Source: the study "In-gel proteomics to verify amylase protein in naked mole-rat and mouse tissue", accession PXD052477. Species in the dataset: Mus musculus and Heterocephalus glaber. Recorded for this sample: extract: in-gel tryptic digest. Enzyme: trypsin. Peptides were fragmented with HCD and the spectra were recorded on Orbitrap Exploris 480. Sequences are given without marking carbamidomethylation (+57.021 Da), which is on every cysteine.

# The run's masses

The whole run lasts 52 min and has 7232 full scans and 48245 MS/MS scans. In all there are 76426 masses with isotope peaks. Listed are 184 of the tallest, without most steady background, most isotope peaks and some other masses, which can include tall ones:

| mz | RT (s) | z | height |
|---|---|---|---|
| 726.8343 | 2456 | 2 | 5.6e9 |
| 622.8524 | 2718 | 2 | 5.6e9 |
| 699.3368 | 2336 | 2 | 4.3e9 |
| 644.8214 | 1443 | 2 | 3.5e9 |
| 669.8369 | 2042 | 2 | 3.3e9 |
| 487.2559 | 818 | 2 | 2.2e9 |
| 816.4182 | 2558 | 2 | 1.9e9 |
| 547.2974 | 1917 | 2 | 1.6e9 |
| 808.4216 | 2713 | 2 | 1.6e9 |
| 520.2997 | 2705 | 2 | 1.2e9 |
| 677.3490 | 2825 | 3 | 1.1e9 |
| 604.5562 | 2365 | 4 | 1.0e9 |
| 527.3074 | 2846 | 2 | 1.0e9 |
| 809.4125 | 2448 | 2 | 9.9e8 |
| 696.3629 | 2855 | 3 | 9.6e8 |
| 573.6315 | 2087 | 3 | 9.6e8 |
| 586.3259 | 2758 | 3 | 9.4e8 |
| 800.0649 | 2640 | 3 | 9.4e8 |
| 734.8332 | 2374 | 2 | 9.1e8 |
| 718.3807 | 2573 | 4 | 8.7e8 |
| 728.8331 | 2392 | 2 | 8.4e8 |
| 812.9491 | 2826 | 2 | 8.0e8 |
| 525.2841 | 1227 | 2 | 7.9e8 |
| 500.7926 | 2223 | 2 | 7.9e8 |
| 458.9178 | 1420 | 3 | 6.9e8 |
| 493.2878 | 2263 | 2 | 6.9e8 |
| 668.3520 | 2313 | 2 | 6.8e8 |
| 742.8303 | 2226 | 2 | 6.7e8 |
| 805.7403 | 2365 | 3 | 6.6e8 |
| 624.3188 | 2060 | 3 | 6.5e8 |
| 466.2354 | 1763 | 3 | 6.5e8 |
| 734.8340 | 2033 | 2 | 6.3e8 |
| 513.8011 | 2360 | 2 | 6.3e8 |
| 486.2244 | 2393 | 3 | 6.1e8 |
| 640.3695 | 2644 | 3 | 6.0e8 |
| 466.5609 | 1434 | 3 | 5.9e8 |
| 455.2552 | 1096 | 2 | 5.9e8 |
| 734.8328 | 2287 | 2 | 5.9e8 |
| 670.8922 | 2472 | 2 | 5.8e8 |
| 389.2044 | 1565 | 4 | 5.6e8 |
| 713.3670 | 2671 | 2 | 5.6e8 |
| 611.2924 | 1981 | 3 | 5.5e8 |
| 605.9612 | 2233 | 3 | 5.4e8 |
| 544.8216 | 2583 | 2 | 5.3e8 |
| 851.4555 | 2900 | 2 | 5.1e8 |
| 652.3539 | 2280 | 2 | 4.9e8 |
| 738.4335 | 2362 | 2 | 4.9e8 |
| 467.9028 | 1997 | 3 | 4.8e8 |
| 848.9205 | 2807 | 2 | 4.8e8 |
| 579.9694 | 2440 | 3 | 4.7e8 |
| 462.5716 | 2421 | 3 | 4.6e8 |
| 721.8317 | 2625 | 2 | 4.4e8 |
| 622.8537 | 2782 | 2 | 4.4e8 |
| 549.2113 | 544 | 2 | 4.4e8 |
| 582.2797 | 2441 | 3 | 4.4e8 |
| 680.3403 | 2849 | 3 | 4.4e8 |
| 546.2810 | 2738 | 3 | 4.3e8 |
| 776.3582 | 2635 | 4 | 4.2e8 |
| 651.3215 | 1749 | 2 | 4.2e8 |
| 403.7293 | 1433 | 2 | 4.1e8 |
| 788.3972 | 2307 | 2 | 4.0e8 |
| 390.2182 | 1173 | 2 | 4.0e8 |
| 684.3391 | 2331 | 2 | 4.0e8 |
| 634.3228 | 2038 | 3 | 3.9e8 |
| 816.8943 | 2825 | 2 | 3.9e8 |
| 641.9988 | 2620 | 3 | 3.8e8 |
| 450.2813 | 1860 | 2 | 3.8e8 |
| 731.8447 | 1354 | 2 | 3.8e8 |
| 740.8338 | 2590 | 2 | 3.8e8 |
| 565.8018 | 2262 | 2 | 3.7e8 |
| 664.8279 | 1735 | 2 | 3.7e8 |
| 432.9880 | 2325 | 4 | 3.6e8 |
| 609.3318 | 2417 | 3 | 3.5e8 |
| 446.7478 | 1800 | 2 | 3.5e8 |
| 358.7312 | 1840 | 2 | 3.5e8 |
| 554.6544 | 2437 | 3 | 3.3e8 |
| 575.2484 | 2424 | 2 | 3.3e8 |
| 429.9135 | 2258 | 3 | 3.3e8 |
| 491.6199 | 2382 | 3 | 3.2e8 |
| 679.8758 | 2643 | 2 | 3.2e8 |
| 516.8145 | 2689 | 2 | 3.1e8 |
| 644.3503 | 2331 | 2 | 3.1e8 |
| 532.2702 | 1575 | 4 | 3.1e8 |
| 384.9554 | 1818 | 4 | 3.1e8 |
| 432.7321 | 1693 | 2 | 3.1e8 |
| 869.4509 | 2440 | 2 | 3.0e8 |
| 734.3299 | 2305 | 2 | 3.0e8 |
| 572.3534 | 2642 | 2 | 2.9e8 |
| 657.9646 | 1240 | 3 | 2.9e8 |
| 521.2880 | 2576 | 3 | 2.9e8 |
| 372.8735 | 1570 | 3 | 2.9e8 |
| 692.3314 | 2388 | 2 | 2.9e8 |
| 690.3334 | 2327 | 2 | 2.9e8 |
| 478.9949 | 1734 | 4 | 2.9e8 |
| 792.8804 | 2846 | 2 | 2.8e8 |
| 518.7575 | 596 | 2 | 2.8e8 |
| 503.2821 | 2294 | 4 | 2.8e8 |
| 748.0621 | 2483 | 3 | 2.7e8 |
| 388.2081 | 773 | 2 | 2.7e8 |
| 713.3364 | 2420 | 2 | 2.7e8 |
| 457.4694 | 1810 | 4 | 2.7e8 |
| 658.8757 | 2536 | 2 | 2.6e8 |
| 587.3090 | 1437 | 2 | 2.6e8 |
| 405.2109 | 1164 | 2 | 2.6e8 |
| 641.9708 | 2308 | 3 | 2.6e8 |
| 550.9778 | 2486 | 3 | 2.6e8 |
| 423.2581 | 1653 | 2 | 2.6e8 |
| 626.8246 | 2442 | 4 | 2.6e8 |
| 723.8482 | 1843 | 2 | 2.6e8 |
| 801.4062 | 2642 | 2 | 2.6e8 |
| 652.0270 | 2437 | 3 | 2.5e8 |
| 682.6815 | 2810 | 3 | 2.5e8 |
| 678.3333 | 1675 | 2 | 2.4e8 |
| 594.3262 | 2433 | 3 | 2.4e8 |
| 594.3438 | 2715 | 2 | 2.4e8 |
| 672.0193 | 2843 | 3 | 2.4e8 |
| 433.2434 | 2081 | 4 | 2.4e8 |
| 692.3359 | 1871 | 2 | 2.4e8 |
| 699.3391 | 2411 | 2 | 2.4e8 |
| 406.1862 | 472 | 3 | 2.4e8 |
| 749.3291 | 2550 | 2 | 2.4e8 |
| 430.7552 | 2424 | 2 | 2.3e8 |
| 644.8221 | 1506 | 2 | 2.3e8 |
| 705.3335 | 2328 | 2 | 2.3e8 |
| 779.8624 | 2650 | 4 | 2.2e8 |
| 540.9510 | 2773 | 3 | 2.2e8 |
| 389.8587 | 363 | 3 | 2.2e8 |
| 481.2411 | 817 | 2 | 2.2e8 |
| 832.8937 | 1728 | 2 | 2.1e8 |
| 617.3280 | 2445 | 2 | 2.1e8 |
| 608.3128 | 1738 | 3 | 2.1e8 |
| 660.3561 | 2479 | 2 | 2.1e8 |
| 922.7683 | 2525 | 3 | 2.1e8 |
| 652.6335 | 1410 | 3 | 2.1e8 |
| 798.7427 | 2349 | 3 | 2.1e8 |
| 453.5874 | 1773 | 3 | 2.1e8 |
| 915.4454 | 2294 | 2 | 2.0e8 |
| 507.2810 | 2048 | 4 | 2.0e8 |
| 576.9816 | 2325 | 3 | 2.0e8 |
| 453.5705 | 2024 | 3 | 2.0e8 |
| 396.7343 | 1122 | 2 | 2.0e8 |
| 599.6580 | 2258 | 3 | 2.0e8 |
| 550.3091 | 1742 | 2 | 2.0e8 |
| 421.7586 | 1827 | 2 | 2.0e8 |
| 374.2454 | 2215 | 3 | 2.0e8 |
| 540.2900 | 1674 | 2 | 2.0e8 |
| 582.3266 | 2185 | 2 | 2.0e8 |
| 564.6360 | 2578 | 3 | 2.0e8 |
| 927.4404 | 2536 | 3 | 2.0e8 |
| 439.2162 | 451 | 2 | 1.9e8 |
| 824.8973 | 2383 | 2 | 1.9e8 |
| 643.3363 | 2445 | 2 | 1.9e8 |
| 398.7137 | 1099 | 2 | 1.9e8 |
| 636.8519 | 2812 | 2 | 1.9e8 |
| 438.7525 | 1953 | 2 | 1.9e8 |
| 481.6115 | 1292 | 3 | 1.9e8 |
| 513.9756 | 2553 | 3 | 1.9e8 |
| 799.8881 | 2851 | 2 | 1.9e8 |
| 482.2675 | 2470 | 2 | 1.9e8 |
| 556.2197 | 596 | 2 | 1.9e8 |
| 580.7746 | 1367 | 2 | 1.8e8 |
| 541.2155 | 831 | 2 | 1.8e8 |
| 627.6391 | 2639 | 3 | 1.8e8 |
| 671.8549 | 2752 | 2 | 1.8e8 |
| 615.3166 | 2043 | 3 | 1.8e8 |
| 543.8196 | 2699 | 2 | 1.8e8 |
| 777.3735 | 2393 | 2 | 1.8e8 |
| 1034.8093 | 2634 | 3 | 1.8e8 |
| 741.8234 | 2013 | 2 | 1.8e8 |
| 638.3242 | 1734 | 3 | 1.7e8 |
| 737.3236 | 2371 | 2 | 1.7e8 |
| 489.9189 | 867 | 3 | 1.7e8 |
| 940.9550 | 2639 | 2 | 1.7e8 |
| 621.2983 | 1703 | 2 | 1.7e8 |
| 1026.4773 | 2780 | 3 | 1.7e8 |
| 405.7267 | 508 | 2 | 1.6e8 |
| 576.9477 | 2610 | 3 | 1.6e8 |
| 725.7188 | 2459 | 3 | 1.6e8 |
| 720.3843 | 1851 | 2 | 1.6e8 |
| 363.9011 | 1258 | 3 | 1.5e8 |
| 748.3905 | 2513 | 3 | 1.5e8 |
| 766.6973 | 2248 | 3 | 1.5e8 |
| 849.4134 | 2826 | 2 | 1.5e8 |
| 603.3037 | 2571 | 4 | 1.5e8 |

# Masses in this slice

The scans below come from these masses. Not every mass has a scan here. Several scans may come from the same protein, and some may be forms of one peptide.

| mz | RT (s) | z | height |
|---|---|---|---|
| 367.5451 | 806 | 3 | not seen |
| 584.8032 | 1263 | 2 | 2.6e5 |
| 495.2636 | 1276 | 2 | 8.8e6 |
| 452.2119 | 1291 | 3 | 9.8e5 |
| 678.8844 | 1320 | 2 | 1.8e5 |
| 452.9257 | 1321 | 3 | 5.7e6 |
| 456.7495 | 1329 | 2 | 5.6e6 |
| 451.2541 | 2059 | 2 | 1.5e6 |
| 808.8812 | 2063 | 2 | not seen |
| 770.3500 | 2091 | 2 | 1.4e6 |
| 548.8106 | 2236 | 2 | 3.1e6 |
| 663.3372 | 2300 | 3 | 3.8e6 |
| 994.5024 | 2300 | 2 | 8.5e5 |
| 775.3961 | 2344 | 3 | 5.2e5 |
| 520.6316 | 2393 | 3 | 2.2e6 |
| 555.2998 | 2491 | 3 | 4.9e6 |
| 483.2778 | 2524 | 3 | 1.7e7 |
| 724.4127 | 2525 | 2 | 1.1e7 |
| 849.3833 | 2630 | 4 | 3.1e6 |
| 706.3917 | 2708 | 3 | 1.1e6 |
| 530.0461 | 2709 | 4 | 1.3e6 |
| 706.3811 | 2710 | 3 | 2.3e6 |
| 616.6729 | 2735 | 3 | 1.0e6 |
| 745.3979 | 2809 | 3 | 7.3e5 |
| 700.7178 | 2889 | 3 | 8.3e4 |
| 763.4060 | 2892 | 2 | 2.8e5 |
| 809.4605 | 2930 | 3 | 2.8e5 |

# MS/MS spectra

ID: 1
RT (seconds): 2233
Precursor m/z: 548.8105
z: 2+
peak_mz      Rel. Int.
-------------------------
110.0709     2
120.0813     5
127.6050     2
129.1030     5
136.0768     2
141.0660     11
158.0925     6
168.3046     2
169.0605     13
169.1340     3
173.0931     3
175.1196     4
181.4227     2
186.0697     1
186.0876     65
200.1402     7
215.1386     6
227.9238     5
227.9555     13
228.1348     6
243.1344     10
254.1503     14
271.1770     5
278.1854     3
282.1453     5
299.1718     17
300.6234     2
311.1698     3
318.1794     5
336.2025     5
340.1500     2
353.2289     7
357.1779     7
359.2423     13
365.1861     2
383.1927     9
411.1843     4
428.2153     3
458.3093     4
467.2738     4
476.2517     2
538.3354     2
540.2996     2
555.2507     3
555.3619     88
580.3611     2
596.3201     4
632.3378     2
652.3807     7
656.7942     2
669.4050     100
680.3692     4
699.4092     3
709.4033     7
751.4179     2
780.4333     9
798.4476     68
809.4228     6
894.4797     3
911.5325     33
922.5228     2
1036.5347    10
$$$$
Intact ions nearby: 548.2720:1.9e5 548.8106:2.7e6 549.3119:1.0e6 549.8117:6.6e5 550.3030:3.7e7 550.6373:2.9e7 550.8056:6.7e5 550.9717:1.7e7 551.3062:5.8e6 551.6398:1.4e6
Candidate peptides: {"ANLENPVRLA": "confident"}
From: Dihydrolipoamide acetyltransferase component of pyruvate dehydrogenase complex (Pdhx, A0AAX6PHA1, Heterocephalus glaber)
Fragment matches: 158.0925 -> a2, 169.0605 -> b2-NH3, 186.0876 -> b2, 200.1402 -> internal-NL-CO, 215.1386 -> internal-LE-CO, 228.1348 -> internal-NL, 243.1344 -> internal-LE, 271.1770 -> a3, 278.1854 -> y5^2, 282.1453 -> b3-NH3, 299.1718 -> b3, 311.1698 -> internal-NPV, 353.2289 -> internal-PVR, 357.1779 -> internal-NLE, 359.2423 -> y3, 411.1843 -> b4-NH3, 428.2153 -> b4, 458.3093 -> y4, 467.2738 -> internal-NPVR, 538.3354 -> y5-NH3, 540.2996 -> p-NH3^2, 555.3619 -> y5, 652.3807 -> y6-NH3, 669.4050 -> y6, 780.4333 -> y7-H2O, 798.4476 -> y7, 894.4797 -> b8, 911.5325 -> y8

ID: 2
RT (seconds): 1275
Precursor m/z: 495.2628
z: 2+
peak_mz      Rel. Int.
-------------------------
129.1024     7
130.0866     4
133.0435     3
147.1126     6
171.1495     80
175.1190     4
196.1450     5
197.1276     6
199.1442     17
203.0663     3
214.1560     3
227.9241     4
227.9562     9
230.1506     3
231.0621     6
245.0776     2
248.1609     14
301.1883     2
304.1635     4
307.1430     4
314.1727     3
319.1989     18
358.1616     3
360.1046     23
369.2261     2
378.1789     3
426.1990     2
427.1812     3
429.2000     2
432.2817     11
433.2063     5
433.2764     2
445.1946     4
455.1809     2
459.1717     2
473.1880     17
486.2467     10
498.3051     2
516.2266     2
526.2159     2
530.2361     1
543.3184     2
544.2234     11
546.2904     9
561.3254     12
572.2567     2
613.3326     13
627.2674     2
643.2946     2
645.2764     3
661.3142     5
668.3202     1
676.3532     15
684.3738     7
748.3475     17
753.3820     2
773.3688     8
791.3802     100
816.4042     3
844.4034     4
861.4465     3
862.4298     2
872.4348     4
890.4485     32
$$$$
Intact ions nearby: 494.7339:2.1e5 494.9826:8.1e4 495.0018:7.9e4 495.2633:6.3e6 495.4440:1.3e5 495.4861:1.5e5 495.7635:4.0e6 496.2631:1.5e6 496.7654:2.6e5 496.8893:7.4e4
Candidate peptides: {"VVDDELATK": "confident"}
From: Dihydrolipoamide acetyltransferase component of pyruvate dehydrogenase complex (Pdhx, A0AAX6PHA1, Heterocephalus glaber)
Fragment matches: 129.1024 -> y1-H2O, 130.0866 -> y1-NH3, 147.1126 -> y1, 171.1495 -> a2, 199.1442 -> b2, 203.0663 -> internal-DD-CO, 230.1506 -> y2-H2O, 231.0621 -> internal-DD, 245.0776 -> internal-DE, 248.1609 -> y2, 301.1883 -> y3-H2O, 314.1727 -> b3, 319.1989 -> y3, 358.1616 -> internal-DEL, 360.1046 -> internal-DDE, 429.2000 -> b4, 432.2817 -> y4, 459.1717 -> internal-VDDE, 473.1880 -> internal-DDEL, 543.3184 -> y5-H2O, 561.3254 -> y5, 676.3532 -> y6, 773.3688 -> y7-H2O, 791.3802 -> y7, 872.4348 -> y8-H2O, 890.4485 -> y8

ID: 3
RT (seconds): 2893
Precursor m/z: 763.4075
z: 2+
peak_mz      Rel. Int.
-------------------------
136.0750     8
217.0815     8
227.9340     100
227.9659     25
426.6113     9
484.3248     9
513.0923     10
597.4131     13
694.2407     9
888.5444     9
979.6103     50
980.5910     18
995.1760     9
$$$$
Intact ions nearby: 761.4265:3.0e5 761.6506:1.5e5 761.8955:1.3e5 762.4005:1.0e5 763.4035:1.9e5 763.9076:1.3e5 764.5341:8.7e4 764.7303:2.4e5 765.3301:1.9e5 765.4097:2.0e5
Candidate peptides: {"TDDSQPWVLPIVR": "fairly confident"}
From: Aspartate aminotransferase (GOT1, G5C4U7, Heterocephalus glaber)
Fragment matches: 217.0815 -> b2, 484.3248 -> y4, 597.4131 -> y5, 979.6103 -> y8

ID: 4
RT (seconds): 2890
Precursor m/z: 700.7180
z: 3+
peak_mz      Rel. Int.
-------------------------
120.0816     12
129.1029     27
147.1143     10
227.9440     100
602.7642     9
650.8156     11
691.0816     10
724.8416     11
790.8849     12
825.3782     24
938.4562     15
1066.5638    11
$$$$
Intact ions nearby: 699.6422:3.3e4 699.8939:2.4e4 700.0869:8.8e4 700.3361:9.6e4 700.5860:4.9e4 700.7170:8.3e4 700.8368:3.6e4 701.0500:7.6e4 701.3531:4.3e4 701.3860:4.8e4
Candidate peptides: {"[Gln->pyro-Glu]-QDLVRDDIKVSVNDFIIK": "fairly confident"}
From: Dihydrolipoamide acetyltransferase component of pyruvate dehydrogenase complex (Pdhx, A0AAX6PHA1, Heterocephalus glaber)
Fragment matches: 120.0816 -> F immonium, 129.1029 -> y1-H2O, 147.1143 -> y1, 790.8849 -> b14^2, 825.3782 -> b7, 938.4562 -> b8, 1066.5638 -> b9

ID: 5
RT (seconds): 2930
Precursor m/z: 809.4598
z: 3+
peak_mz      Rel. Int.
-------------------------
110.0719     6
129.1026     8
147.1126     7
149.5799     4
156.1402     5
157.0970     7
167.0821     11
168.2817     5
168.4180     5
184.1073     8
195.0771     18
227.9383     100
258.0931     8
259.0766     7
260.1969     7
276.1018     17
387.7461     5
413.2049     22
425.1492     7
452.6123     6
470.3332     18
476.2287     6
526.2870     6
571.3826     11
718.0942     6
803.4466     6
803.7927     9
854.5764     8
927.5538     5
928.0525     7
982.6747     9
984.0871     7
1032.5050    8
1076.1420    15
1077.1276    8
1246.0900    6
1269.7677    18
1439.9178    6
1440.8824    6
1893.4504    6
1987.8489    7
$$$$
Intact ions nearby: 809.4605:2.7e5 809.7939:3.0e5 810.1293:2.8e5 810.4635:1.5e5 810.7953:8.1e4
Candidate peptides: {"QM[Oxidation]PSIDISVAVATDKGLITPIIK": "fairly confident"}
From: Dihydrolipoamide acetyltransferase component of pyruvate dehydrogenase complex (Pdhx, A0AAX6PHA1, Heterocephalus glaber)
Fragment matches: 129.1026 -> y1-H2O, 147.1126 -> y1, 258.0931 -> b2-H2O, 259.0766 -> b2-NH3, 260.1969 -> y2, 276.1018 -> b2, 413.2049 -> internal-PSID, 470.3332 -> y4, 526.2870 -> internal-PSIDI, 571.3826 -> y5, 803.4466 -> p-H2O^3, 803.7927 -> p-NH3^3, 854.5764 -> y8, 927.5538 -> y18^2, 928.0525 -> y18^2 isotope, 982.6747 -> y9, 984.0871 -> y19^2, 1076.1420 -> y21^2, 1269.7677 -> y12

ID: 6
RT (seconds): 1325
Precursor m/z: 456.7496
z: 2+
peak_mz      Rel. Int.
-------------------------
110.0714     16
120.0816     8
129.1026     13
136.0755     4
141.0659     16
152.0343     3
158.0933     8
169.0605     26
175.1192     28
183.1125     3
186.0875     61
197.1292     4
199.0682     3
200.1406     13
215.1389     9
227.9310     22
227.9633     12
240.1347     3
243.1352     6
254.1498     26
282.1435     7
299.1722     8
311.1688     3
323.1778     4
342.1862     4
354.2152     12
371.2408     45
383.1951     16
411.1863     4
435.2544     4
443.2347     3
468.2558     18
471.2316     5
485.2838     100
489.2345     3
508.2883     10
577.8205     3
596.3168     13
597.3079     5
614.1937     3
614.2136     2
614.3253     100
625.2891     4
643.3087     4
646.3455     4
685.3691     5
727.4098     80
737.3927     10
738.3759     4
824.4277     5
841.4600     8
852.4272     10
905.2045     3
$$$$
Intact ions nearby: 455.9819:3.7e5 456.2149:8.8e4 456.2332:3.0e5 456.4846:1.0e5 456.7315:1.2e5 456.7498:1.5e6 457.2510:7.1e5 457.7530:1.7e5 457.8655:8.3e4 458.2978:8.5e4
Compared with scan 1, this peptide measures about 184.12 Da lighter. Recurring here: scan 1's b2 and b3. Shifted by that mass: that scan's y3 to 175.1192 (y1 here), y5 to 371.2408 (y3 here), y6 to 485.2838 (y4 here), y7 to 614.3253 (y5 here), y8 to 727.4098 (y6 here).
Candidate peptides: {"ANLENPVR": "confident"}
From: Dihydrolipoamide acetyltransferase component of pyruvate dehydrogenase complex (Pdhx, A0AAX6PHA1, Heterocephalus glaber)
Fragment matches: 158.0933 -> a2, 169.0605 -> b2-NH3, 175.1192 -> y1, 186.0875 -> b2, 197.1292 -> internal-PV, 215.1389 -> internal-LE-CO, 243.1352 -> internal-LE, 282.1435 -> b3-NH3, 299.1722 -> b3, 354.2152 -> y3-NH3, 371.2408 -> y3, 411.1863 -> b4-NH3, 468.2558 -> y4-NH3, 485.2838 -> y4, 596.3168 -> y5-H2O, 614.3253 -> y5, 727.4098 -> y6, 738.3759 -> b7, 824.4277 -> y7-NH3, 841.4600 -> y7

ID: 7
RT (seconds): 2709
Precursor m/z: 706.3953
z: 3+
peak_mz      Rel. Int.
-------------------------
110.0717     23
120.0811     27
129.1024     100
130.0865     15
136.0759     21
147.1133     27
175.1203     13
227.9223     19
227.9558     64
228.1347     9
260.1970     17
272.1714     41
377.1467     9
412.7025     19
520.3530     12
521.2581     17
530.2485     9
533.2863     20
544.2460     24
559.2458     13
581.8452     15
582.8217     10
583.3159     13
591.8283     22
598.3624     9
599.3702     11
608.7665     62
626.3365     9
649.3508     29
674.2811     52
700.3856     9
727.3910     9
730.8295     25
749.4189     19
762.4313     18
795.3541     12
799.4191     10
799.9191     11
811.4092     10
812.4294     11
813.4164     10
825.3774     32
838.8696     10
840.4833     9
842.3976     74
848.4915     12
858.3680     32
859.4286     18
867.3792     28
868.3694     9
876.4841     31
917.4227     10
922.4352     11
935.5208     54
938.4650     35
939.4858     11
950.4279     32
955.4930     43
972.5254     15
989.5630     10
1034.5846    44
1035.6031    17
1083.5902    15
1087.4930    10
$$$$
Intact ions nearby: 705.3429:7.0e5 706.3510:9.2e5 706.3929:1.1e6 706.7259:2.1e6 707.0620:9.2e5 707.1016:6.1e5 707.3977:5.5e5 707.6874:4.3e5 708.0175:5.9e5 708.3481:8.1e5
Against scan 4, this peptide measures about 17.03 Da heavier. Shared peaks include scan 4's y1. Moved by the same mass, divided by the ion's charge: that scan's b7 to 842.3976, b8 to 955.4930, b9 to 1083.5902, b14^2 to 799.4191.
Candidate peptides: {"QDLVRDDIKVSVNDFIIK": "confident"}
From: Dihydrolipoamide acetyltransferase component of pyruvate dehydrogenase complex (Pdhx, A0AAX6PHA1, Heterocephalus glaber)
Fragment matches: 120.0811 -> F immonium, 129.1024 -> y1-H2O, 130.0865 -> y1-NH3, 147.1133 -> y1, 260.1970 -> y2, 377.1467 -> internal-NDF, 412.7025 -> b7-H2O^2, 520.3530 -> y4, 533.2863 -> b9-H2O^2, 581.8452 -> y10^2, 582.8217 -> b10-H2O^2, 583.3159 -> b10-NH3^2, 591.8283 -> b10^2, 626.3365 -> b11-H2O^2, 700.3856 -> p-H2O^3, 749.4189 -> y6, 799.4191 -> b14^2, 799.9191 -> b14^2 isotope, 825.3774 -> b7-NH3, 842.3976 -> b7, 848.4915 -> y7, 935.5208 -> y8, 938.4650 -> b8-NH3, 955.4930 -> b8, 1034.5846 -> y9, 1083.5902 -> b9

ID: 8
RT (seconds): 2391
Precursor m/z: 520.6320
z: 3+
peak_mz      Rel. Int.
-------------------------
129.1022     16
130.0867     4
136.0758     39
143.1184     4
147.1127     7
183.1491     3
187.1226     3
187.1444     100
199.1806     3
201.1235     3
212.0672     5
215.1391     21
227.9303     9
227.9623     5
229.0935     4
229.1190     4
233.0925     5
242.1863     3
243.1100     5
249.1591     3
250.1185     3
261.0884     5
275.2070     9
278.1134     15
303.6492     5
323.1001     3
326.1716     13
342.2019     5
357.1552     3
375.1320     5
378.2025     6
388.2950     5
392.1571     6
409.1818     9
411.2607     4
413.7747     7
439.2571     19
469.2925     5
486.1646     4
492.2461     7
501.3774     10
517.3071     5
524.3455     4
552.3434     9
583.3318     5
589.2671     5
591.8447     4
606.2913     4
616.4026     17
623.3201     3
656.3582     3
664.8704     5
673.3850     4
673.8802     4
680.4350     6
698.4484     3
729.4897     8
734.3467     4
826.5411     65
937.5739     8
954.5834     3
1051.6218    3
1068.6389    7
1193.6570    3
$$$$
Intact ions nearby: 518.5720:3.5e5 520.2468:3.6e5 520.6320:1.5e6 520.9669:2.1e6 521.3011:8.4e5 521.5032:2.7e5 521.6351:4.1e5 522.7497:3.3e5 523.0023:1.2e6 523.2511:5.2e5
Candidate peptides: {"TLYNNQPIDLLKK": "confident"}
From: Bleomycin hydrolase (Blmh, A0AAX6RAC6, Heterocephalus glaber)
Fragment matches: 129.1022 -> y1-H2O, 130.0867 -> y1-NH3, 136.0758 -> Y immonium, 147.1127 -> y1, 187.1444 -> a2, 201.1235 -> internal-ID-CO, 215.1391 -> b2, 229.0935 -> internal-NN, 229.1190 -> internal-ID, 242.1863 -> internal-LK, 243.1100 -> internal-NQ, 250.1185 -> internal-YN-CO, 275.2070 -> y2, 278.1134 -> internal-YN, 326.1716 -> internal-PID, 342.2019 -> internal-IDL, 378.2025 -> b3, 388.2950 -> y3, 392.1571 -> internal-YNN, 413.7747 -> y7^2, 439.2571 -> internal-PIDL, 469.2925 -> y8-NH3^2, 492.2461 -> b4, 501.3774 -> y4, 552.3434 -> internal-PIDLL, 583.3318 -> y10-NH3^2, 589.2671 -> b5-NH3, 591.8447 -> y10^2, 606.2913 -> b5, 616.4026 -> y5, 664.8704 -> y11-NH3^2, 673.3850 -> y11^2, 680.4350 -> internal-PIDLLK, 729.4897 -> y6, 734.3467 -> b6, 826.5411 -> y7, 937.5739 -> y8-NH3, 1051.6218 -> y9-NH3, 1068.6389 -> y9

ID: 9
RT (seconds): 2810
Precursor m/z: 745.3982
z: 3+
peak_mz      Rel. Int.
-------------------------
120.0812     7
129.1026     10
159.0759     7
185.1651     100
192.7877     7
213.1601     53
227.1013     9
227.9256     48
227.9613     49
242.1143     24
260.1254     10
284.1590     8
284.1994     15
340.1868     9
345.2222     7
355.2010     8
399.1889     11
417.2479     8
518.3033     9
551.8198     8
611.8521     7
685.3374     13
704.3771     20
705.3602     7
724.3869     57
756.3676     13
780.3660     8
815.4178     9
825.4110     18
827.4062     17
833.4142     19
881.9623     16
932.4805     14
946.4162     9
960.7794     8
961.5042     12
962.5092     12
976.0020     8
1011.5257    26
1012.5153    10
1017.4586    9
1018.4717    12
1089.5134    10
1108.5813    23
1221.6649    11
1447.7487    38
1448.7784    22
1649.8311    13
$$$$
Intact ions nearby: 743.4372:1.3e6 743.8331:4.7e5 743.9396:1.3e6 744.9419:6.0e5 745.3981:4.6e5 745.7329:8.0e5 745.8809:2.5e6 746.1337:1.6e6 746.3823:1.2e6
Candidate peptides: {"IVASTLSDPELFKEWTGNVK": "confident"}
From: Aspartate aminotransferase (GOT1, G5C4U7, Heterocephalus glaber)
Fragment matches: 120.0812 -> F immonium, 129.1026 -> y1-H2O, 159.0759 -> internal-AS, 185.1651 -> a2, 213.1601 -> b2, 242.1143 -> internal-AST-H2O, 260.1254 -> internal-AST, 284.1994 -> b3, 340.1868 -> internal-PEL, 417.2479 -> y4, 518.3033 -> y5, 704.3771 -> y6, 724.3869 -> y12^2, 815.4178 -> y7-H2O, 825.4110 -> y14^2, 833.4142 -> y7, 881.9623 -> y15^2, 932.4805 -> y16^2, 961.5042 -> y8, 962.5092 -> y8 isotope, 976.0020 -> y17^2, 1011.5257 -> y18^2, 1108.5813 -> y9, 1221.6649 -> y10, 1447.7487 -> y12, 1649.8311 -> y14

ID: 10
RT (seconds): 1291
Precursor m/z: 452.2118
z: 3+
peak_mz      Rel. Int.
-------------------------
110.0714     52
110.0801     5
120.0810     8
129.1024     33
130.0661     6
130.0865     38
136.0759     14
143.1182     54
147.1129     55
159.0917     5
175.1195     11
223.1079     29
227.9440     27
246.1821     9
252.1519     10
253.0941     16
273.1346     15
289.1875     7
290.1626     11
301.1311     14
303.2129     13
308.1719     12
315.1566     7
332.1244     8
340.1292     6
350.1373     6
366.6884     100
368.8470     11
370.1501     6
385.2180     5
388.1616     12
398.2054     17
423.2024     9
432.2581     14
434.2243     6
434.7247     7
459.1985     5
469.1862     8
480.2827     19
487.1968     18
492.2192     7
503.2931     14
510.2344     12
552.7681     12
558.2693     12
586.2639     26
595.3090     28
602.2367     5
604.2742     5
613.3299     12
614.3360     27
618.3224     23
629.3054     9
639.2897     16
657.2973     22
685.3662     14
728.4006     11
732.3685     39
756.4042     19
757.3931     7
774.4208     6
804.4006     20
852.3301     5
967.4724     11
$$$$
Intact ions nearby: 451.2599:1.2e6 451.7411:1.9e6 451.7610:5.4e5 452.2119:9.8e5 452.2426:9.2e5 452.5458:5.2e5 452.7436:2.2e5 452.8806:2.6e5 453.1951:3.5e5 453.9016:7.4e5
Candidate peptides: {"SYHYWDAEKR": "confident"}
From: Aspartate aminotransferase (GOT1, G5C4U7, Heterocephalus glaber)
Fragment matches: 110.0714 -> H immonium, 136.0759 -> Y immonium, 159.0917 -> W immonium, 175.1195 -> y1, 223.1079 -> a2, 252.1519 -> y4^2, 303.2129 -> y2, 368.8470 -> y8^3, 370.1501 -> b3-H2O, 388.1616 -> b3, 432.2581 -> y3, 503.2931 -> y4, 552.7681 -> y8^2, 602.2367 -> internal-HYWD, 618.3224 -> y5, 804.4006 -> y6, 852.3301 -> b6, 967.4724 -> y7
Probably mixed in: GIHDSFVK/2 at m/z 451.74, with 147.1129 -> y1, 246.1821 -> y2, 308.1719 -> b3, 423.2024 -> b4, 480.2827 -> y4, 510.2344 -> b5, 595.3090 -> y5, 657.2973 -> b6, 732.3685 -> y6

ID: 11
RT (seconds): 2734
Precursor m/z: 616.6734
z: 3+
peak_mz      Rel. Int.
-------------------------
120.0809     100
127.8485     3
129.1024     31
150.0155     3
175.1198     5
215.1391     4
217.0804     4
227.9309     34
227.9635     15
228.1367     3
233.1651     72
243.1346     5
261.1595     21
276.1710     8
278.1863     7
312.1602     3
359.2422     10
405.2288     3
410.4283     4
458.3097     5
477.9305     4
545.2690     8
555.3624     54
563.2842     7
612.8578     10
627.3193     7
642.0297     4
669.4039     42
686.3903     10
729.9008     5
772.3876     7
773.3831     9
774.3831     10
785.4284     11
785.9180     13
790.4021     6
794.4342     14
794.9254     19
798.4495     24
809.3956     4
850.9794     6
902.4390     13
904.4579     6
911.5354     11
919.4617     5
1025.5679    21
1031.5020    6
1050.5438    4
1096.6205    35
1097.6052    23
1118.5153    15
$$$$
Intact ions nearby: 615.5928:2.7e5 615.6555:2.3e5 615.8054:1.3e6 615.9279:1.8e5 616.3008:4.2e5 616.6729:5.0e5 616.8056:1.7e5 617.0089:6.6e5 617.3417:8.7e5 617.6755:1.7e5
Relative to scan 1, the neutral mass is about 751.39 Da heavier. Shared peaks include scan 1's y3, y4, y5, y5^2, y6, y7 and y8. Moved by the same mass: scan 1's b3 to 1050.5438 (b9 here).
Candidate peptides: {"FLESFKANLENPVRLA": "confident"}
From: Dihydrolipoamide acetyltransferase component of pyruvate dehydrogenase complex (Pdhx, A0AAX6PHA1, Heterocephalus glaber)
Fragment matches: 120.0809 -> F immonium, 215.1391 -> internal-LE-CO, 217.0804 -> internal-ES, 228.1367 -> internal-NL, 233.1651 -> a2, 243.1346 -> internal-LE, 261.1595 -> b2, 276.1710 -> internal-FK, 278.1863 -> y5^2, 359.2422 -> y3, 458.3097 -> y4, 555.3624 -> y5, 612.8578 -> y11^2, 669.4039 -> y6, 686.3903 -> y12^2, 729.9008 -> y13^2, 785.4284 -> y14-H2O^2, 785.9180 -> y14-NH3^2, 794.4342 -> y14^2, 798.4495 -> y7, 850.9794 -> y15^2, 911.5354 -> y8, 919.4617 -> b8-H2O, 1025.5679 -> y9, 1050.5438 -> b9, 1096.6205 -> y10

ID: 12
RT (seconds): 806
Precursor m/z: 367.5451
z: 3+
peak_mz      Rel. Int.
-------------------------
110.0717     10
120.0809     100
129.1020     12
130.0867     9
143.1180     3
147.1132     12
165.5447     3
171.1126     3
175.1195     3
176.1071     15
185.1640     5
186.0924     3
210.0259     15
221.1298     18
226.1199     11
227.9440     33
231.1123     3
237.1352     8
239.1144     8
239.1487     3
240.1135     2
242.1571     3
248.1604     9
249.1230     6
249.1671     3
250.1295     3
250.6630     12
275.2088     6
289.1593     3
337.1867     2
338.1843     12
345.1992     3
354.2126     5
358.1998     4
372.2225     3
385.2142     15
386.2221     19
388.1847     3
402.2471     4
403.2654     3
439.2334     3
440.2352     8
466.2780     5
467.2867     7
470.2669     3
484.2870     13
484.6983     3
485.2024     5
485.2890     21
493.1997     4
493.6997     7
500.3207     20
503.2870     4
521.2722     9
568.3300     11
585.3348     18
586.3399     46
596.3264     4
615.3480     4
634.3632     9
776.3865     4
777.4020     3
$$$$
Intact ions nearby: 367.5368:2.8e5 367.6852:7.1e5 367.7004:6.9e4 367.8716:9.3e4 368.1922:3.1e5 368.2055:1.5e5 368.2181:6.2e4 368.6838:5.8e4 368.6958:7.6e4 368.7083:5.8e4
Candidate peptides: no confident match

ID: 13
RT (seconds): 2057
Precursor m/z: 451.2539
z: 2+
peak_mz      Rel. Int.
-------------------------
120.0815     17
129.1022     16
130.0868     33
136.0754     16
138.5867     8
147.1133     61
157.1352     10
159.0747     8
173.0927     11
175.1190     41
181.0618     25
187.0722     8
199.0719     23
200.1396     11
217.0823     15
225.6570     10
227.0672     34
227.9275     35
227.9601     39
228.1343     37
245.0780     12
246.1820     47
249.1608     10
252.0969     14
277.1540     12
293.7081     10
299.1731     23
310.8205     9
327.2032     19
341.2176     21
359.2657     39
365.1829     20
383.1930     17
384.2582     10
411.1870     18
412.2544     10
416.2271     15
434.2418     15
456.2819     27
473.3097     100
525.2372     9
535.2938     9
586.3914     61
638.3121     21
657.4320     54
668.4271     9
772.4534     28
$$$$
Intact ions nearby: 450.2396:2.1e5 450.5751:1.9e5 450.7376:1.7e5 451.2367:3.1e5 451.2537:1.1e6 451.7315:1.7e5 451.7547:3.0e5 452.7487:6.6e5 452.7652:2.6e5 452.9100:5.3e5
Candidate peptides: {"EDALNLVK": "confident"}
From: Dihydrolipoamide acetyltransferase component of pyruvate dehydrogenase complex (Pdhx, A0AAX6PHA1, Heterocephalus glaber)
Fragment matches: 129.1022 -> y1-H2O, 130.0868 -> y1-NH3, 147.1133 -> y1, 187.0722 -> internal-DA, 200.1396 -> internal-LN-CO, 217.0823 -> a2, 227.0672 -> b2-H2O, 228.1343 -> internal-LN, 245.0780 -> b2, 246.1820 -> y2, 299.1731 -> internal-ALN, 327.2032 -> internal-NLV, 341.2176 -> internal-LNL, 359.2657 -> y3, 411.1870 -> b4-H2O, 412.2544 -> internal-ALNL, 456.2819 -> y4-NH3, 473.3097 -> y4, 525.2372 -> b5-H2O, 586.3914 -> y5, 638.3121 -> b6-H2O, 657.4320 -> y6, 772.4534 -> y7

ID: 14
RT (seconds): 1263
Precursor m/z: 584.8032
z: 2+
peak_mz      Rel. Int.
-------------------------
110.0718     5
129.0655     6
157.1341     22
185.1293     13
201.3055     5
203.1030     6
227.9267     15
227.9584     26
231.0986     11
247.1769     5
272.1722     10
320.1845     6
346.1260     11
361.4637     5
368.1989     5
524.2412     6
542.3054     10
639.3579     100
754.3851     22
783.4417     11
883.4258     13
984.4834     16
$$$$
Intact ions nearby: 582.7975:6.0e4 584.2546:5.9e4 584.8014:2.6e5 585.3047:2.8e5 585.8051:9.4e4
Candidate peptides: {"ALTEDPAAQPR": "confident"}
From: Putative GTP-binding protein 6 (GW7_12231, G5C619, Heterocephalus glaber)
Fragment matches: 157.1341 -> a2, 185.1293 -> b2, 203.1030 -> internal-TE-CO, 231.0986 -> internal-TE, 272.1722 -> y2, 320.1845 -> y6^2, 346.1260 -> internal-TED, 542.3054 -> y5, 639.3579 -> y6, 754.3851 -> y7, 883.4258 -> y8, 984.4834 -> y9

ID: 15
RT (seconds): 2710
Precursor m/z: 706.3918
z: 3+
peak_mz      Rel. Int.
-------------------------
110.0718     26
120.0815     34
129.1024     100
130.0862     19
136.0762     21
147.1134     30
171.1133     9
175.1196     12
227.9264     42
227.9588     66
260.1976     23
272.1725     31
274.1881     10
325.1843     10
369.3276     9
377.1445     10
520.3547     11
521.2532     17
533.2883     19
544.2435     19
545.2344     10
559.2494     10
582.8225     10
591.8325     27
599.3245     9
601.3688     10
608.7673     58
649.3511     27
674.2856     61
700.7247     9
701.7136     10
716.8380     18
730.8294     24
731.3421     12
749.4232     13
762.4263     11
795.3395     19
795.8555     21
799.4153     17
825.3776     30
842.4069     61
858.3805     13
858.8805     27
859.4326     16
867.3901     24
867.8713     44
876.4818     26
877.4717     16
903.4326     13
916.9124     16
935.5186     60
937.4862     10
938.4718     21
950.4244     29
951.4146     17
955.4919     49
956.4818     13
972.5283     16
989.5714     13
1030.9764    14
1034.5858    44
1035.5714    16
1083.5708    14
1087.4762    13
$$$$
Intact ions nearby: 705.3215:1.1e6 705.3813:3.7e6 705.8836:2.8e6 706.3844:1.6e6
The same precursor as scan 7 and at about the same time. The peaks in common include scan 7's b10^2, b14^2, y1, y2, y4, y6, y8 and y9.
Candidate peptides: {"QDLVRDDIKVSVNDFIIK": "fairly confident"}
From: Dihydrolipoamide acetyltransferase component of pyruvate dehydrogenase complex (Pdhx, A0AAX6PHA1, Heterocephalus glaber)
Fragment matches: 120.0815 -> F immonium, 129.1024 -> y1-H2O, 130.0862 -> y1-NH3, 147.1134 -> y1, 260.1976 -> y2, 377.1445 -> internal-NDF, 520.3547 -> y4, 533.2883 -> b9-H2O^2, 582.8225 -> b10-H2O^2, 591.8325 -> b10^2, 700.7247 -> p-NH3^3, 749.4232 -> y6, 799.4153 -> b14^2, 825.3776 -> b7-NH3, 842.4069 -> b7, 935.5186 -> y8, 937.4862 -> b8-H2O, 938.4718 -> b8-NH3, 955.4919 -> b8, 1034.5858 -> y9, 1083.5708 -> b9

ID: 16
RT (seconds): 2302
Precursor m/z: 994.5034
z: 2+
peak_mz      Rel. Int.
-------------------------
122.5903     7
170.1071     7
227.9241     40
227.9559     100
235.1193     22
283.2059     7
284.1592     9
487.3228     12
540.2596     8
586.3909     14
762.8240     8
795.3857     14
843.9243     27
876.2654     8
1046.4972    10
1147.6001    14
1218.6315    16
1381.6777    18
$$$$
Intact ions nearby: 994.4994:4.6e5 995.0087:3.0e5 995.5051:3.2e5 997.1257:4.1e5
Candidate peptides: {"STIPHAYATANCDVGAVLK": "fairly confident"}
From: Dihydrolipoamide acetyltransferase component of pyruvate dehydrogenase complex (Pdhx, A0AAX6PHA1, Heterocephalus glaber)
Fragment matches: 284.1592 -> b3-H2O, 487.3228 -> y5, 540.2596 -> internal-PHAYA, 586.3909 -> y6, 795.3857 -> y15^2, 843.9243 -> y16^2, 1147.6001 -> y11, 1218.6315 -> y12, 1381.6777 -> y13

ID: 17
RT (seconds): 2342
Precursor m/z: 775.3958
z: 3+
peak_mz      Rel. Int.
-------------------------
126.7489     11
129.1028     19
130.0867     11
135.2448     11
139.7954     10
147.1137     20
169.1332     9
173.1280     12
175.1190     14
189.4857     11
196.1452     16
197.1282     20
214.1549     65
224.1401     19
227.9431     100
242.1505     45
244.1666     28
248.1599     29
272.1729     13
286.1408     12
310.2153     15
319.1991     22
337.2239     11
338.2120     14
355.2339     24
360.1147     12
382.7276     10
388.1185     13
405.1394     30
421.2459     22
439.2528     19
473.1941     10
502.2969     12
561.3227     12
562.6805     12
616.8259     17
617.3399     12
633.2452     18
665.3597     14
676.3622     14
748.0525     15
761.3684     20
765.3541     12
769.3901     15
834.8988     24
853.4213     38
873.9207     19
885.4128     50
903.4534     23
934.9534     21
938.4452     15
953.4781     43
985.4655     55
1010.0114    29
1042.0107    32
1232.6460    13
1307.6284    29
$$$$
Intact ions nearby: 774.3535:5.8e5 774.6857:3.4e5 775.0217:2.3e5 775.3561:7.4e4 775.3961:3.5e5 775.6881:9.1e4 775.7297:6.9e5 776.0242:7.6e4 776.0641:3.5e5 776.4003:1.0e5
Relative to scan 2, this peptide measures about 1334.65 Da heavier. Recurring here: that scan's y1, y2, y3, y5 and y6.
Candidate peptides: {"QLITVTM[Oxidation]SSDSRVVDDELATK": "confident"}
From: Dihydrolipoamide acetyltransferase component of pyruvate dehydrogenase complex (Pdhx, A0AAX6PHA1, Heterocephalus glaber)
Fragment matches: 129.1028 -> y1-H2O, 130.0867 -> y1-NH3, 147.1137 -> y1, 214.1549 -> a2, 224.1401 -> b2-H2O, 242.1505 -> b2, 248.1599 -> y2, 319.1991 -> y3, 337.2239 -> b3-H2O, 338.2120 -> b3-NH3, 355.2339 -> b3, 439.2528 -> b4-NH3, 561.3227 -> y5, 616.8259 -> y11^2, 676.3622 -> y6, 761.3684 -> y14^2, 769.3901 -> p-H2O^3, 834.8988 -> y15^2, 873.9207 -> b16-NH3^2, 885.4128 -> y16^2, 934.9534 -> y17^2, 938.4452 -> b17-NH3^2, 953.4781 -> y18-CH4SO^2, 985.4655 -> y18^2, 1010.0114 -> y19-CH4SO^2, 1042.0107 -> y19^2, 1232.6460 -> y11

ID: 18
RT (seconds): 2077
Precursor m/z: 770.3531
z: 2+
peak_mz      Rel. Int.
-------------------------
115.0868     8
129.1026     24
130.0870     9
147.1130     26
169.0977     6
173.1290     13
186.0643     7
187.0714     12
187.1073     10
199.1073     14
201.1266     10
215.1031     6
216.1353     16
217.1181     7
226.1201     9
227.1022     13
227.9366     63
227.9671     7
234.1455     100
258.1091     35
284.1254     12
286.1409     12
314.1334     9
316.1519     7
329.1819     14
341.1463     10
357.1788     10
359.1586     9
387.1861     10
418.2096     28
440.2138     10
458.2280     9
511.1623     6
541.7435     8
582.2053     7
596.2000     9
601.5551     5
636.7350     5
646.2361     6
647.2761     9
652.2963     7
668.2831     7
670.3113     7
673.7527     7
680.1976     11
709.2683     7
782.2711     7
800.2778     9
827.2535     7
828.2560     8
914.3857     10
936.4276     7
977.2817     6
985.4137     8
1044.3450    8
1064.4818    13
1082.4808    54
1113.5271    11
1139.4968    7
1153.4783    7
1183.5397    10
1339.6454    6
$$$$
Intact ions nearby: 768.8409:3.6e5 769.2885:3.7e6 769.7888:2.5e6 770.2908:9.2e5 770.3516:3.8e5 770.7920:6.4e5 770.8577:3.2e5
Candidate peptides: no confident match

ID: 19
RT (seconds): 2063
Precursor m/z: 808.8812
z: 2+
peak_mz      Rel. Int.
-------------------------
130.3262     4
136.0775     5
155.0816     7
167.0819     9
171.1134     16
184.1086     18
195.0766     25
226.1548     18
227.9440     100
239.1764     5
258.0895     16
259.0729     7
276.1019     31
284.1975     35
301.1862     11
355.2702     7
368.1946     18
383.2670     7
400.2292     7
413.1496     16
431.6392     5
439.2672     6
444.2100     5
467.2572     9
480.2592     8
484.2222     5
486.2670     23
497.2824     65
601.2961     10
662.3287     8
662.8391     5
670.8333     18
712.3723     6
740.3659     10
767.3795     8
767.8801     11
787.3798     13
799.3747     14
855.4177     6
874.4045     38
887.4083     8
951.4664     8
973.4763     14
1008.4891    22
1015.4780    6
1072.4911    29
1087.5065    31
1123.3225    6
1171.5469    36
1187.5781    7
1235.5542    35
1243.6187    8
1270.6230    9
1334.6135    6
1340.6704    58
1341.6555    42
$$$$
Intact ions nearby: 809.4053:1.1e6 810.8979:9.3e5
Candidate peptides: {"QM[Oxidation]PGVNVSWDGQGPK picked at isotope +1": "confident"}
From: Dihydrolipoamide acetyltransferase component of pyruvate dehydrogenase complex (Pdhx, A0AAX6PHA1, Heterocephalus glaber)
Fragment matches: 226.1548 -> y2-H2O, 258.0895 -> b2-H2O, 259.0729 -> b2-NH3, 276.1019 -> b2, 301.1862 -> y3, 368.1946 -> internal-PGVN, 413.1496 -> b4-NH3, 486.2670 -> y5, 601.2961 -> y6, 662.3287 -> y13-NH3^2, 670.8333 -> y13^2, 787.3798 -> y7, 799.3747 -> p-H2O^2, 874.4045 -> y8, 951.4664 -> b9-CH4SO, 973.4763 -> y9, 1015.4780 -> b9, 1087.5065 -> y10, 1243.6187 -> y12, 1340.6704 -> y13

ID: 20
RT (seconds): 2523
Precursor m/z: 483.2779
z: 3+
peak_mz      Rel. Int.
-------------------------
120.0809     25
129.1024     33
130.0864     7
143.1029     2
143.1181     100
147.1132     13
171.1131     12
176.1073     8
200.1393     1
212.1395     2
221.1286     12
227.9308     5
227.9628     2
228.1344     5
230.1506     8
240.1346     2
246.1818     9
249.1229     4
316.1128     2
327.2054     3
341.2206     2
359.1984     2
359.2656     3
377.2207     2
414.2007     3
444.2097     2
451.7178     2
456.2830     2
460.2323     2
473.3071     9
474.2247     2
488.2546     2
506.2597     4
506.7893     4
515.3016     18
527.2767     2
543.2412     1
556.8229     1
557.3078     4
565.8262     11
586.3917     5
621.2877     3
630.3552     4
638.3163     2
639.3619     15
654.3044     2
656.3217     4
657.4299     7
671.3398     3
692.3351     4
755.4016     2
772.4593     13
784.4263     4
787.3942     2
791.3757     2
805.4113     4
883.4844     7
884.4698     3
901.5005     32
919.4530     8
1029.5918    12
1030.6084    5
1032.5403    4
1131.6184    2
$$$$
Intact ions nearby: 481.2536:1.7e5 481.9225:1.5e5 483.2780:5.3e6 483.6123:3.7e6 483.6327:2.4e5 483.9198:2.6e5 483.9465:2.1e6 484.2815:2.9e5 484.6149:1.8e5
Relative to scan 13, the neutral mass is about 546.32 Da heavier. Shared peaks include that scan's y1, y2, y3, y4, y5, y6 and y7.
Candidate peptides: {"GIFTKEDALNLVK": "confident"}
From: Dihydrolipoamide acetyltransferase component of pyruvate dehydrogenase complex (Pdhx, A0AAX6PHA1, Heterocephalus glaber)
Fragment matches: 120.0809 -> F immonium, 129.1024 -> y1-H2O, 130.0864 -> y1-NH3, 143.1181 -> a2, 147.1132 -> y1, 171.1131 -> b2, 200.1393 -> internal-LN-CO, 212.1395 -> internal-TK-H2O, 221.1286 -> internal-FT-CO, 228.1344 -> internal-LN, 230.1506 -> internal-TK, 246.1818 -> y2, 249.1229 -> internal-FT, 316.1128 -> internal-EDA, 327.2054 -> internal-NLV, 341.2206 -> internal-LNL, 359.2656 -> y3, 377.2207 -> internal-FTK, 414.2007 -> internal-DALN, 444.2097 -> internal-KEDA, 456.2830 -> y4-NH3, 473.3071 -> y4, 506.2597 -> internal-FTKE, 506.7893 -> y9-NH3^2, 515.3016 -> y9^2, 556.8229 -> y10-H2O^2, 557.3078 -> y10-NH3^2, 565.8262 -> y10^2, 586.3917 -> y5, 630.3552 -> y11-H2O^2, 639.3619 -> y11^2, 657.4299 -> y6, 772.4593 -> y7, 883.4844 -> y8-H2O, 884.4698 -> y8-NH3, 901.5005 -> y8, 1029.5918 -> y9

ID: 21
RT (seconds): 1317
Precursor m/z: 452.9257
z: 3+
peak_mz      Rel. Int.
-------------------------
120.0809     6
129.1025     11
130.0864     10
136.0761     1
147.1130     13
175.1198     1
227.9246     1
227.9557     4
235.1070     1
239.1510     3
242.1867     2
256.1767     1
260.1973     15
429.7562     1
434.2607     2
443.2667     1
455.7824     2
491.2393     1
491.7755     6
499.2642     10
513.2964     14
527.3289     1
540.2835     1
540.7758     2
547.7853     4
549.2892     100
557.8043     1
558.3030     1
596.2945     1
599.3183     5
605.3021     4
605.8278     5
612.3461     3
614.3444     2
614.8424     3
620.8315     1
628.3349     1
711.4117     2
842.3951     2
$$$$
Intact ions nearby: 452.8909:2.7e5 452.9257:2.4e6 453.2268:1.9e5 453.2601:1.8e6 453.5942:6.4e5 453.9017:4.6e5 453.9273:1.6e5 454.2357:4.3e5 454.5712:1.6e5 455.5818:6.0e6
Candidate peptides: {"VRQDLVRDDIK": "confident"}
From: Dihydrolipoamide acetyltransferase component of pyruvate dehydrogenase complex (Pdhx, A0AAX6PHA1, Heterocephalus glaber)
Fragment matches: 120.0809 -> b2-NH3^2, 129.1025 -> y1-H2O, 130.0864 -> y1-NH3, 147.1130 -> y1, 239.1510 -> b2-NH3, 242.1867 -> y2-H2O, 256.1767 -> b2, 260.1973 -> y2, 429.7562 -> y7^2, 434.2607 -> b7^2, 491.7755 -> b8^2, 499.2642 -> b4, 540.2835 -> b9-H2O^2, 540.7758 -> b9-NH3^2, 549.2892 -> b9^2, 605.8278 -> b10^2, 612.3461 -> b5, 620.8315 -> y10-NH3^2, 711.4117 -> b6

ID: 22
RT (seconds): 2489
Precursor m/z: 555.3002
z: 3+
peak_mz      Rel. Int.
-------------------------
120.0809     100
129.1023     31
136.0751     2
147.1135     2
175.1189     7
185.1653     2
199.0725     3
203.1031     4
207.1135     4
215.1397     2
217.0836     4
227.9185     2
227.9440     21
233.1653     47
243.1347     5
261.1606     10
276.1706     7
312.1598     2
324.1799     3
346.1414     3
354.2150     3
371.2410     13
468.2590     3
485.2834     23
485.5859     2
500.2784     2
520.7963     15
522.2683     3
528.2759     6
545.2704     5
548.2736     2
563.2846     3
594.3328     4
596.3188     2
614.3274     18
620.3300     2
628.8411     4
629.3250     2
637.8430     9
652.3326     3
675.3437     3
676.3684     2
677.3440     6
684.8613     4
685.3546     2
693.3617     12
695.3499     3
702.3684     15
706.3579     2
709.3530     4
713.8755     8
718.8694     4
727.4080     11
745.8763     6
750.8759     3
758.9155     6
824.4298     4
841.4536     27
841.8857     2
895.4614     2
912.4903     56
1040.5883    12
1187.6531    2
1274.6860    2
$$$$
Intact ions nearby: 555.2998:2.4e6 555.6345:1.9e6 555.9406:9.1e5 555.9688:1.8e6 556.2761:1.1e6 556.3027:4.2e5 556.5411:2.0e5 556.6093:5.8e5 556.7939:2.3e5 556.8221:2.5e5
Compared with scan 11, the neutral mass is about 184.12 Da lighter. Recurring here: that scan's b2. Shifted by that mass: scan 11's y3 to 175.1189 (y1 here), y5 to 371.2410 (y3 here), y6 to 485.2834 (y4 here), y7 to 614.3274 (y5 here), y8 to 727.4080 (y6 here).
Candidate peptides: {"FLESFKANLENPVR": "confident"}
From: Dihydrolipoamide acetyltransferase component of pyruvate dehydrogenase complex (Pdhx, A0AAX6PHA1, Heterocephalus glaber)
Fragment matches: 120.0809 -> F immonium, 175.1189 -> y1, 199.0725 -> internal-ES-H2O, 215.1397 -> internal-LE-CO, 217.0836 -> internal-ES, 233.1653 -> a2, 243.1347 -> internal-LE, 261.1606 -> b2, 276.1706 -> internal-FK, 354.2150 -> y3-NH3, 371.2410 -> y3, 468.2590 -> y4-NH3, 485.2834 -> y4, 520.7963 -> y9^2, 594.3328 -> y10^2, 596.3188 -> y5-H2O, 614.3274 -> y5, 628.8411 -> y11-H2O^2, 637.8430 -> y11^2, 693.3617 -> y12-H2O^2, 702.3684 -> y12^2, 727.4080 -> y6, 758.9155 -> y13^2, 824.4298 -> y7-NH3, 841.4536 -> y7, 895.4614 -> y8-NH3, 912.4903 -> y8, 1040.5883 -> y9, 1187.6531 -> y10, 1274.6860 -> y11

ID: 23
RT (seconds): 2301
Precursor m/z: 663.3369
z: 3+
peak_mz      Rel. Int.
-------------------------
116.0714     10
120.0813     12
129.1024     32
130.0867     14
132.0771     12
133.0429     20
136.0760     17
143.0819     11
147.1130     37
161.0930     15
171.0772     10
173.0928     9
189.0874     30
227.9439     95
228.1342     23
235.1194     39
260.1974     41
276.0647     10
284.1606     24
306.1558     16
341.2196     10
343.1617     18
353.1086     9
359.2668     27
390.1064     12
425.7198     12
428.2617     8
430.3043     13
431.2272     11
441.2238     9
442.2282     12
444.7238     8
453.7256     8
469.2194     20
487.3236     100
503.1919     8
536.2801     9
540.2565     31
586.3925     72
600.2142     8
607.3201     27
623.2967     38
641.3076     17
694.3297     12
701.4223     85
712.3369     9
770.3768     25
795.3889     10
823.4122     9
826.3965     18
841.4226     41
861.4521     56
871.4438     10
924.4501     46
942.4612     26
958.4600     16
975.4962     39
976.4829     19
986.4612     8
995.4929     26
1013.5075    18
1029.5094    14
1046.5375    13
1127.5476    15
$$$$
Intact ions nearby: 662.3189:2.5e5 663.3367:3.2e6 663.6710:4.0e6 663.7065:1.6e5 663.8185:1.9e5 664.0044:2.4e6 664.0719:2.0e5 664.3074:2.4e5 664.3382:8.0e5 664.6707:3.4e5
The same neutral mass as scan 16, in a different charge state and at about the same time. The peaks in common include that scan's y5, y6 and y15^2.
Candidate peptides: {"STIPHAYATANCDVGAVLK": "confident"}
From: Dihydrolipoamide acetyltransferase component of pyruvate dehydrogenase complex (Pdhx, A0AAX6PHA1, Heterocephalus glaber)
Fragment matches: 129.1024 -> y1-H2O, 130.0867 -> y1-NH3, 133.0429 -> C(cam) immonium, 136.0760 -> Y immonium, 147.1130 -> y1, 161.0930 -> a2, 171.0772 -> b2-H2O, 173.0928 -> internal-AT, 189.0874 -> b2, 228.1342 -> internal-VGA, 235.1194 -> internal-PH, 260.1974 -> y2, 276.0647 -> internal-CD, 284.1606 -> b3-H2O, 306.1558 -> internal-PHA, 341.2196 -> internal-GAVL, 343.1617 -> internal-DVGA, 359.2668 -> y3, 390.1064 -> internal-NCD, 430.3043 -> y4, 431.2272 -> y8^2, 469.2194 -> internal-PHAY, 487.3236 -> y5, 536.2801 -> b5, 540.2565 -> internal-PHAYA, 586.3925 -> y6, 607.3201 -> b6, 641.3076 -> internal-PHAYAT, 701.4223 -> y7, 770.3768 -> b7, 795.3889 -> y15^2, 823.4122 -> b8-H2O, 841.4226 -> b8, 861.4521 -> y8, 924.4501 -> b9-H2O, 942.4612 -> b9, 958.4600 -> y9-NH3, 975.4962 -> y9, 995.4929 -> b10-H2O, 1013.5075 -> b10, 1029.5094 -> y10-NH3, 1046.5375 -> y10, 1127.5476 -> b11

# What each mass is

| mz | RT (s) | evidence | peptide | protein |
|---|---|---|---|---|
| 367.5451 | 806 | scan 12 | unknown | - |
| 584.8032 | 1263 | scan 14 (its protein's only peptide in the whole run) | ALTEDPAAQPR | Putative GTP-binding protein 6 (G5C619) (rests on one peptide) |
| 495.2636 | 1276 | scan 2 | VVDDELATK | Pdhx |
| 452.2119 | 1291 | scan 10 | SYHYWDAEKR | GOT1 |
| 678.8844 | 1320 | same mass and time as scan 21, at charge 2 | VRQDLVRDDIK | Pdhx |
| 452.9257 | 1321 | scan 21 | VRQDLVRDDIK | Pdhx |
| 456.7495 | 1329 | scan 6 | ANLENPVR | Pdhx |
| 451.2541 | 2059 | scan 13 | EDALNLVK | Pdhx |
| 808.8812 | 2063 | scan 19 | QM[Oxidation]PGVNVSWDGQGPK picked at isotope +1 | Pdhx |
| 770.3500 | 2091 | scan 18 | unknown | - |
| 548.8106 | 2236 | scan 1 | ANLENPVRLA | Pdhx |
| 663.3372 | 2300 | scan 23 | STIPHAYATANCDVGAVLK | Pdhx |
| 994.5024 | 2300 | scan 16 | STIPHAYATANCDVGAVLK | Pdhx |
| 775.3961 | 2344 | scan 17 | QLITVTM[Oxidation]SSDSRVVDDELATK | Pdhx |
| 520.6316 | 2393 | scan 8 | TLYNNQPIDLLKK | Blmh |
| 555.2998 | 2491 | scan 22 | FLESFKANLENPVR | Pdhx |
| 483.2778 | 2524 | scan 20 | GIFTKEDALNLVK | Pdhx |
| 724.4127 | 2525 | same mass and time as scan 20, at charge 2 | GIFTKEDALNLVK | Pdhx |
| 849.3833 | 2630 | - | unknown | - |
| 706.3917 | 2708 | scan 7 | QDLVRDDIKVSVNDFIIK | Pdhx |
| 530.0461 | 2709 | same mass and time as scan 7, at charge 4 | QDLVRDDIKVSVNDFIIK | Pdhx |
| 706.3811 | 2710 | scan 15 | QDLVRDDIKVSVNDFIIK | Pdhx |
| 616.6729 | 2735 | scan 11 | FLESFKANLENPVRLA | Pdhx |
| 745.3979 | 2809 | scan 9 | IVASTLSDPELFKEWTGNVK | GOT1 |
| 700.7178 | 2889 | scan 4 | [Gln->pyro-Glu]-QDLVRDDIKVSVNDFIIK | Pdhx |
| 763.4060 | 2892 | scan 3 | TDDSQPWVLPIVR | GOT1 |
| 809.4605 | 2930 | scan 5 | QM[Oxidation]PSIDISVAVATDKGLITPIIK | Pdhx |

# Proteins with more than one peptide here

- Scans 1, 2, 4, 5, 6, 7, 11, 13, 15, 16, 17, 19, 20, 21, 22 and 23: 13 peptides of Dihydrolipoamide acetyltransferase component of pyruvate dehydrogenase complex (Pdhx, A0AAX6PHA1, Heterocephalus glaber). These scans cover residues 220-232, 307-345, 353-390 and 476-512 of its 512 residues.
- Scans 3, 9 and 10: 3 peptides of Aspartate aminotransferase (GOT1, G5C4U7, Heterocephalus glaber). These scans cover residues 43-55, 158-167 and 306-325 of its 413 residues.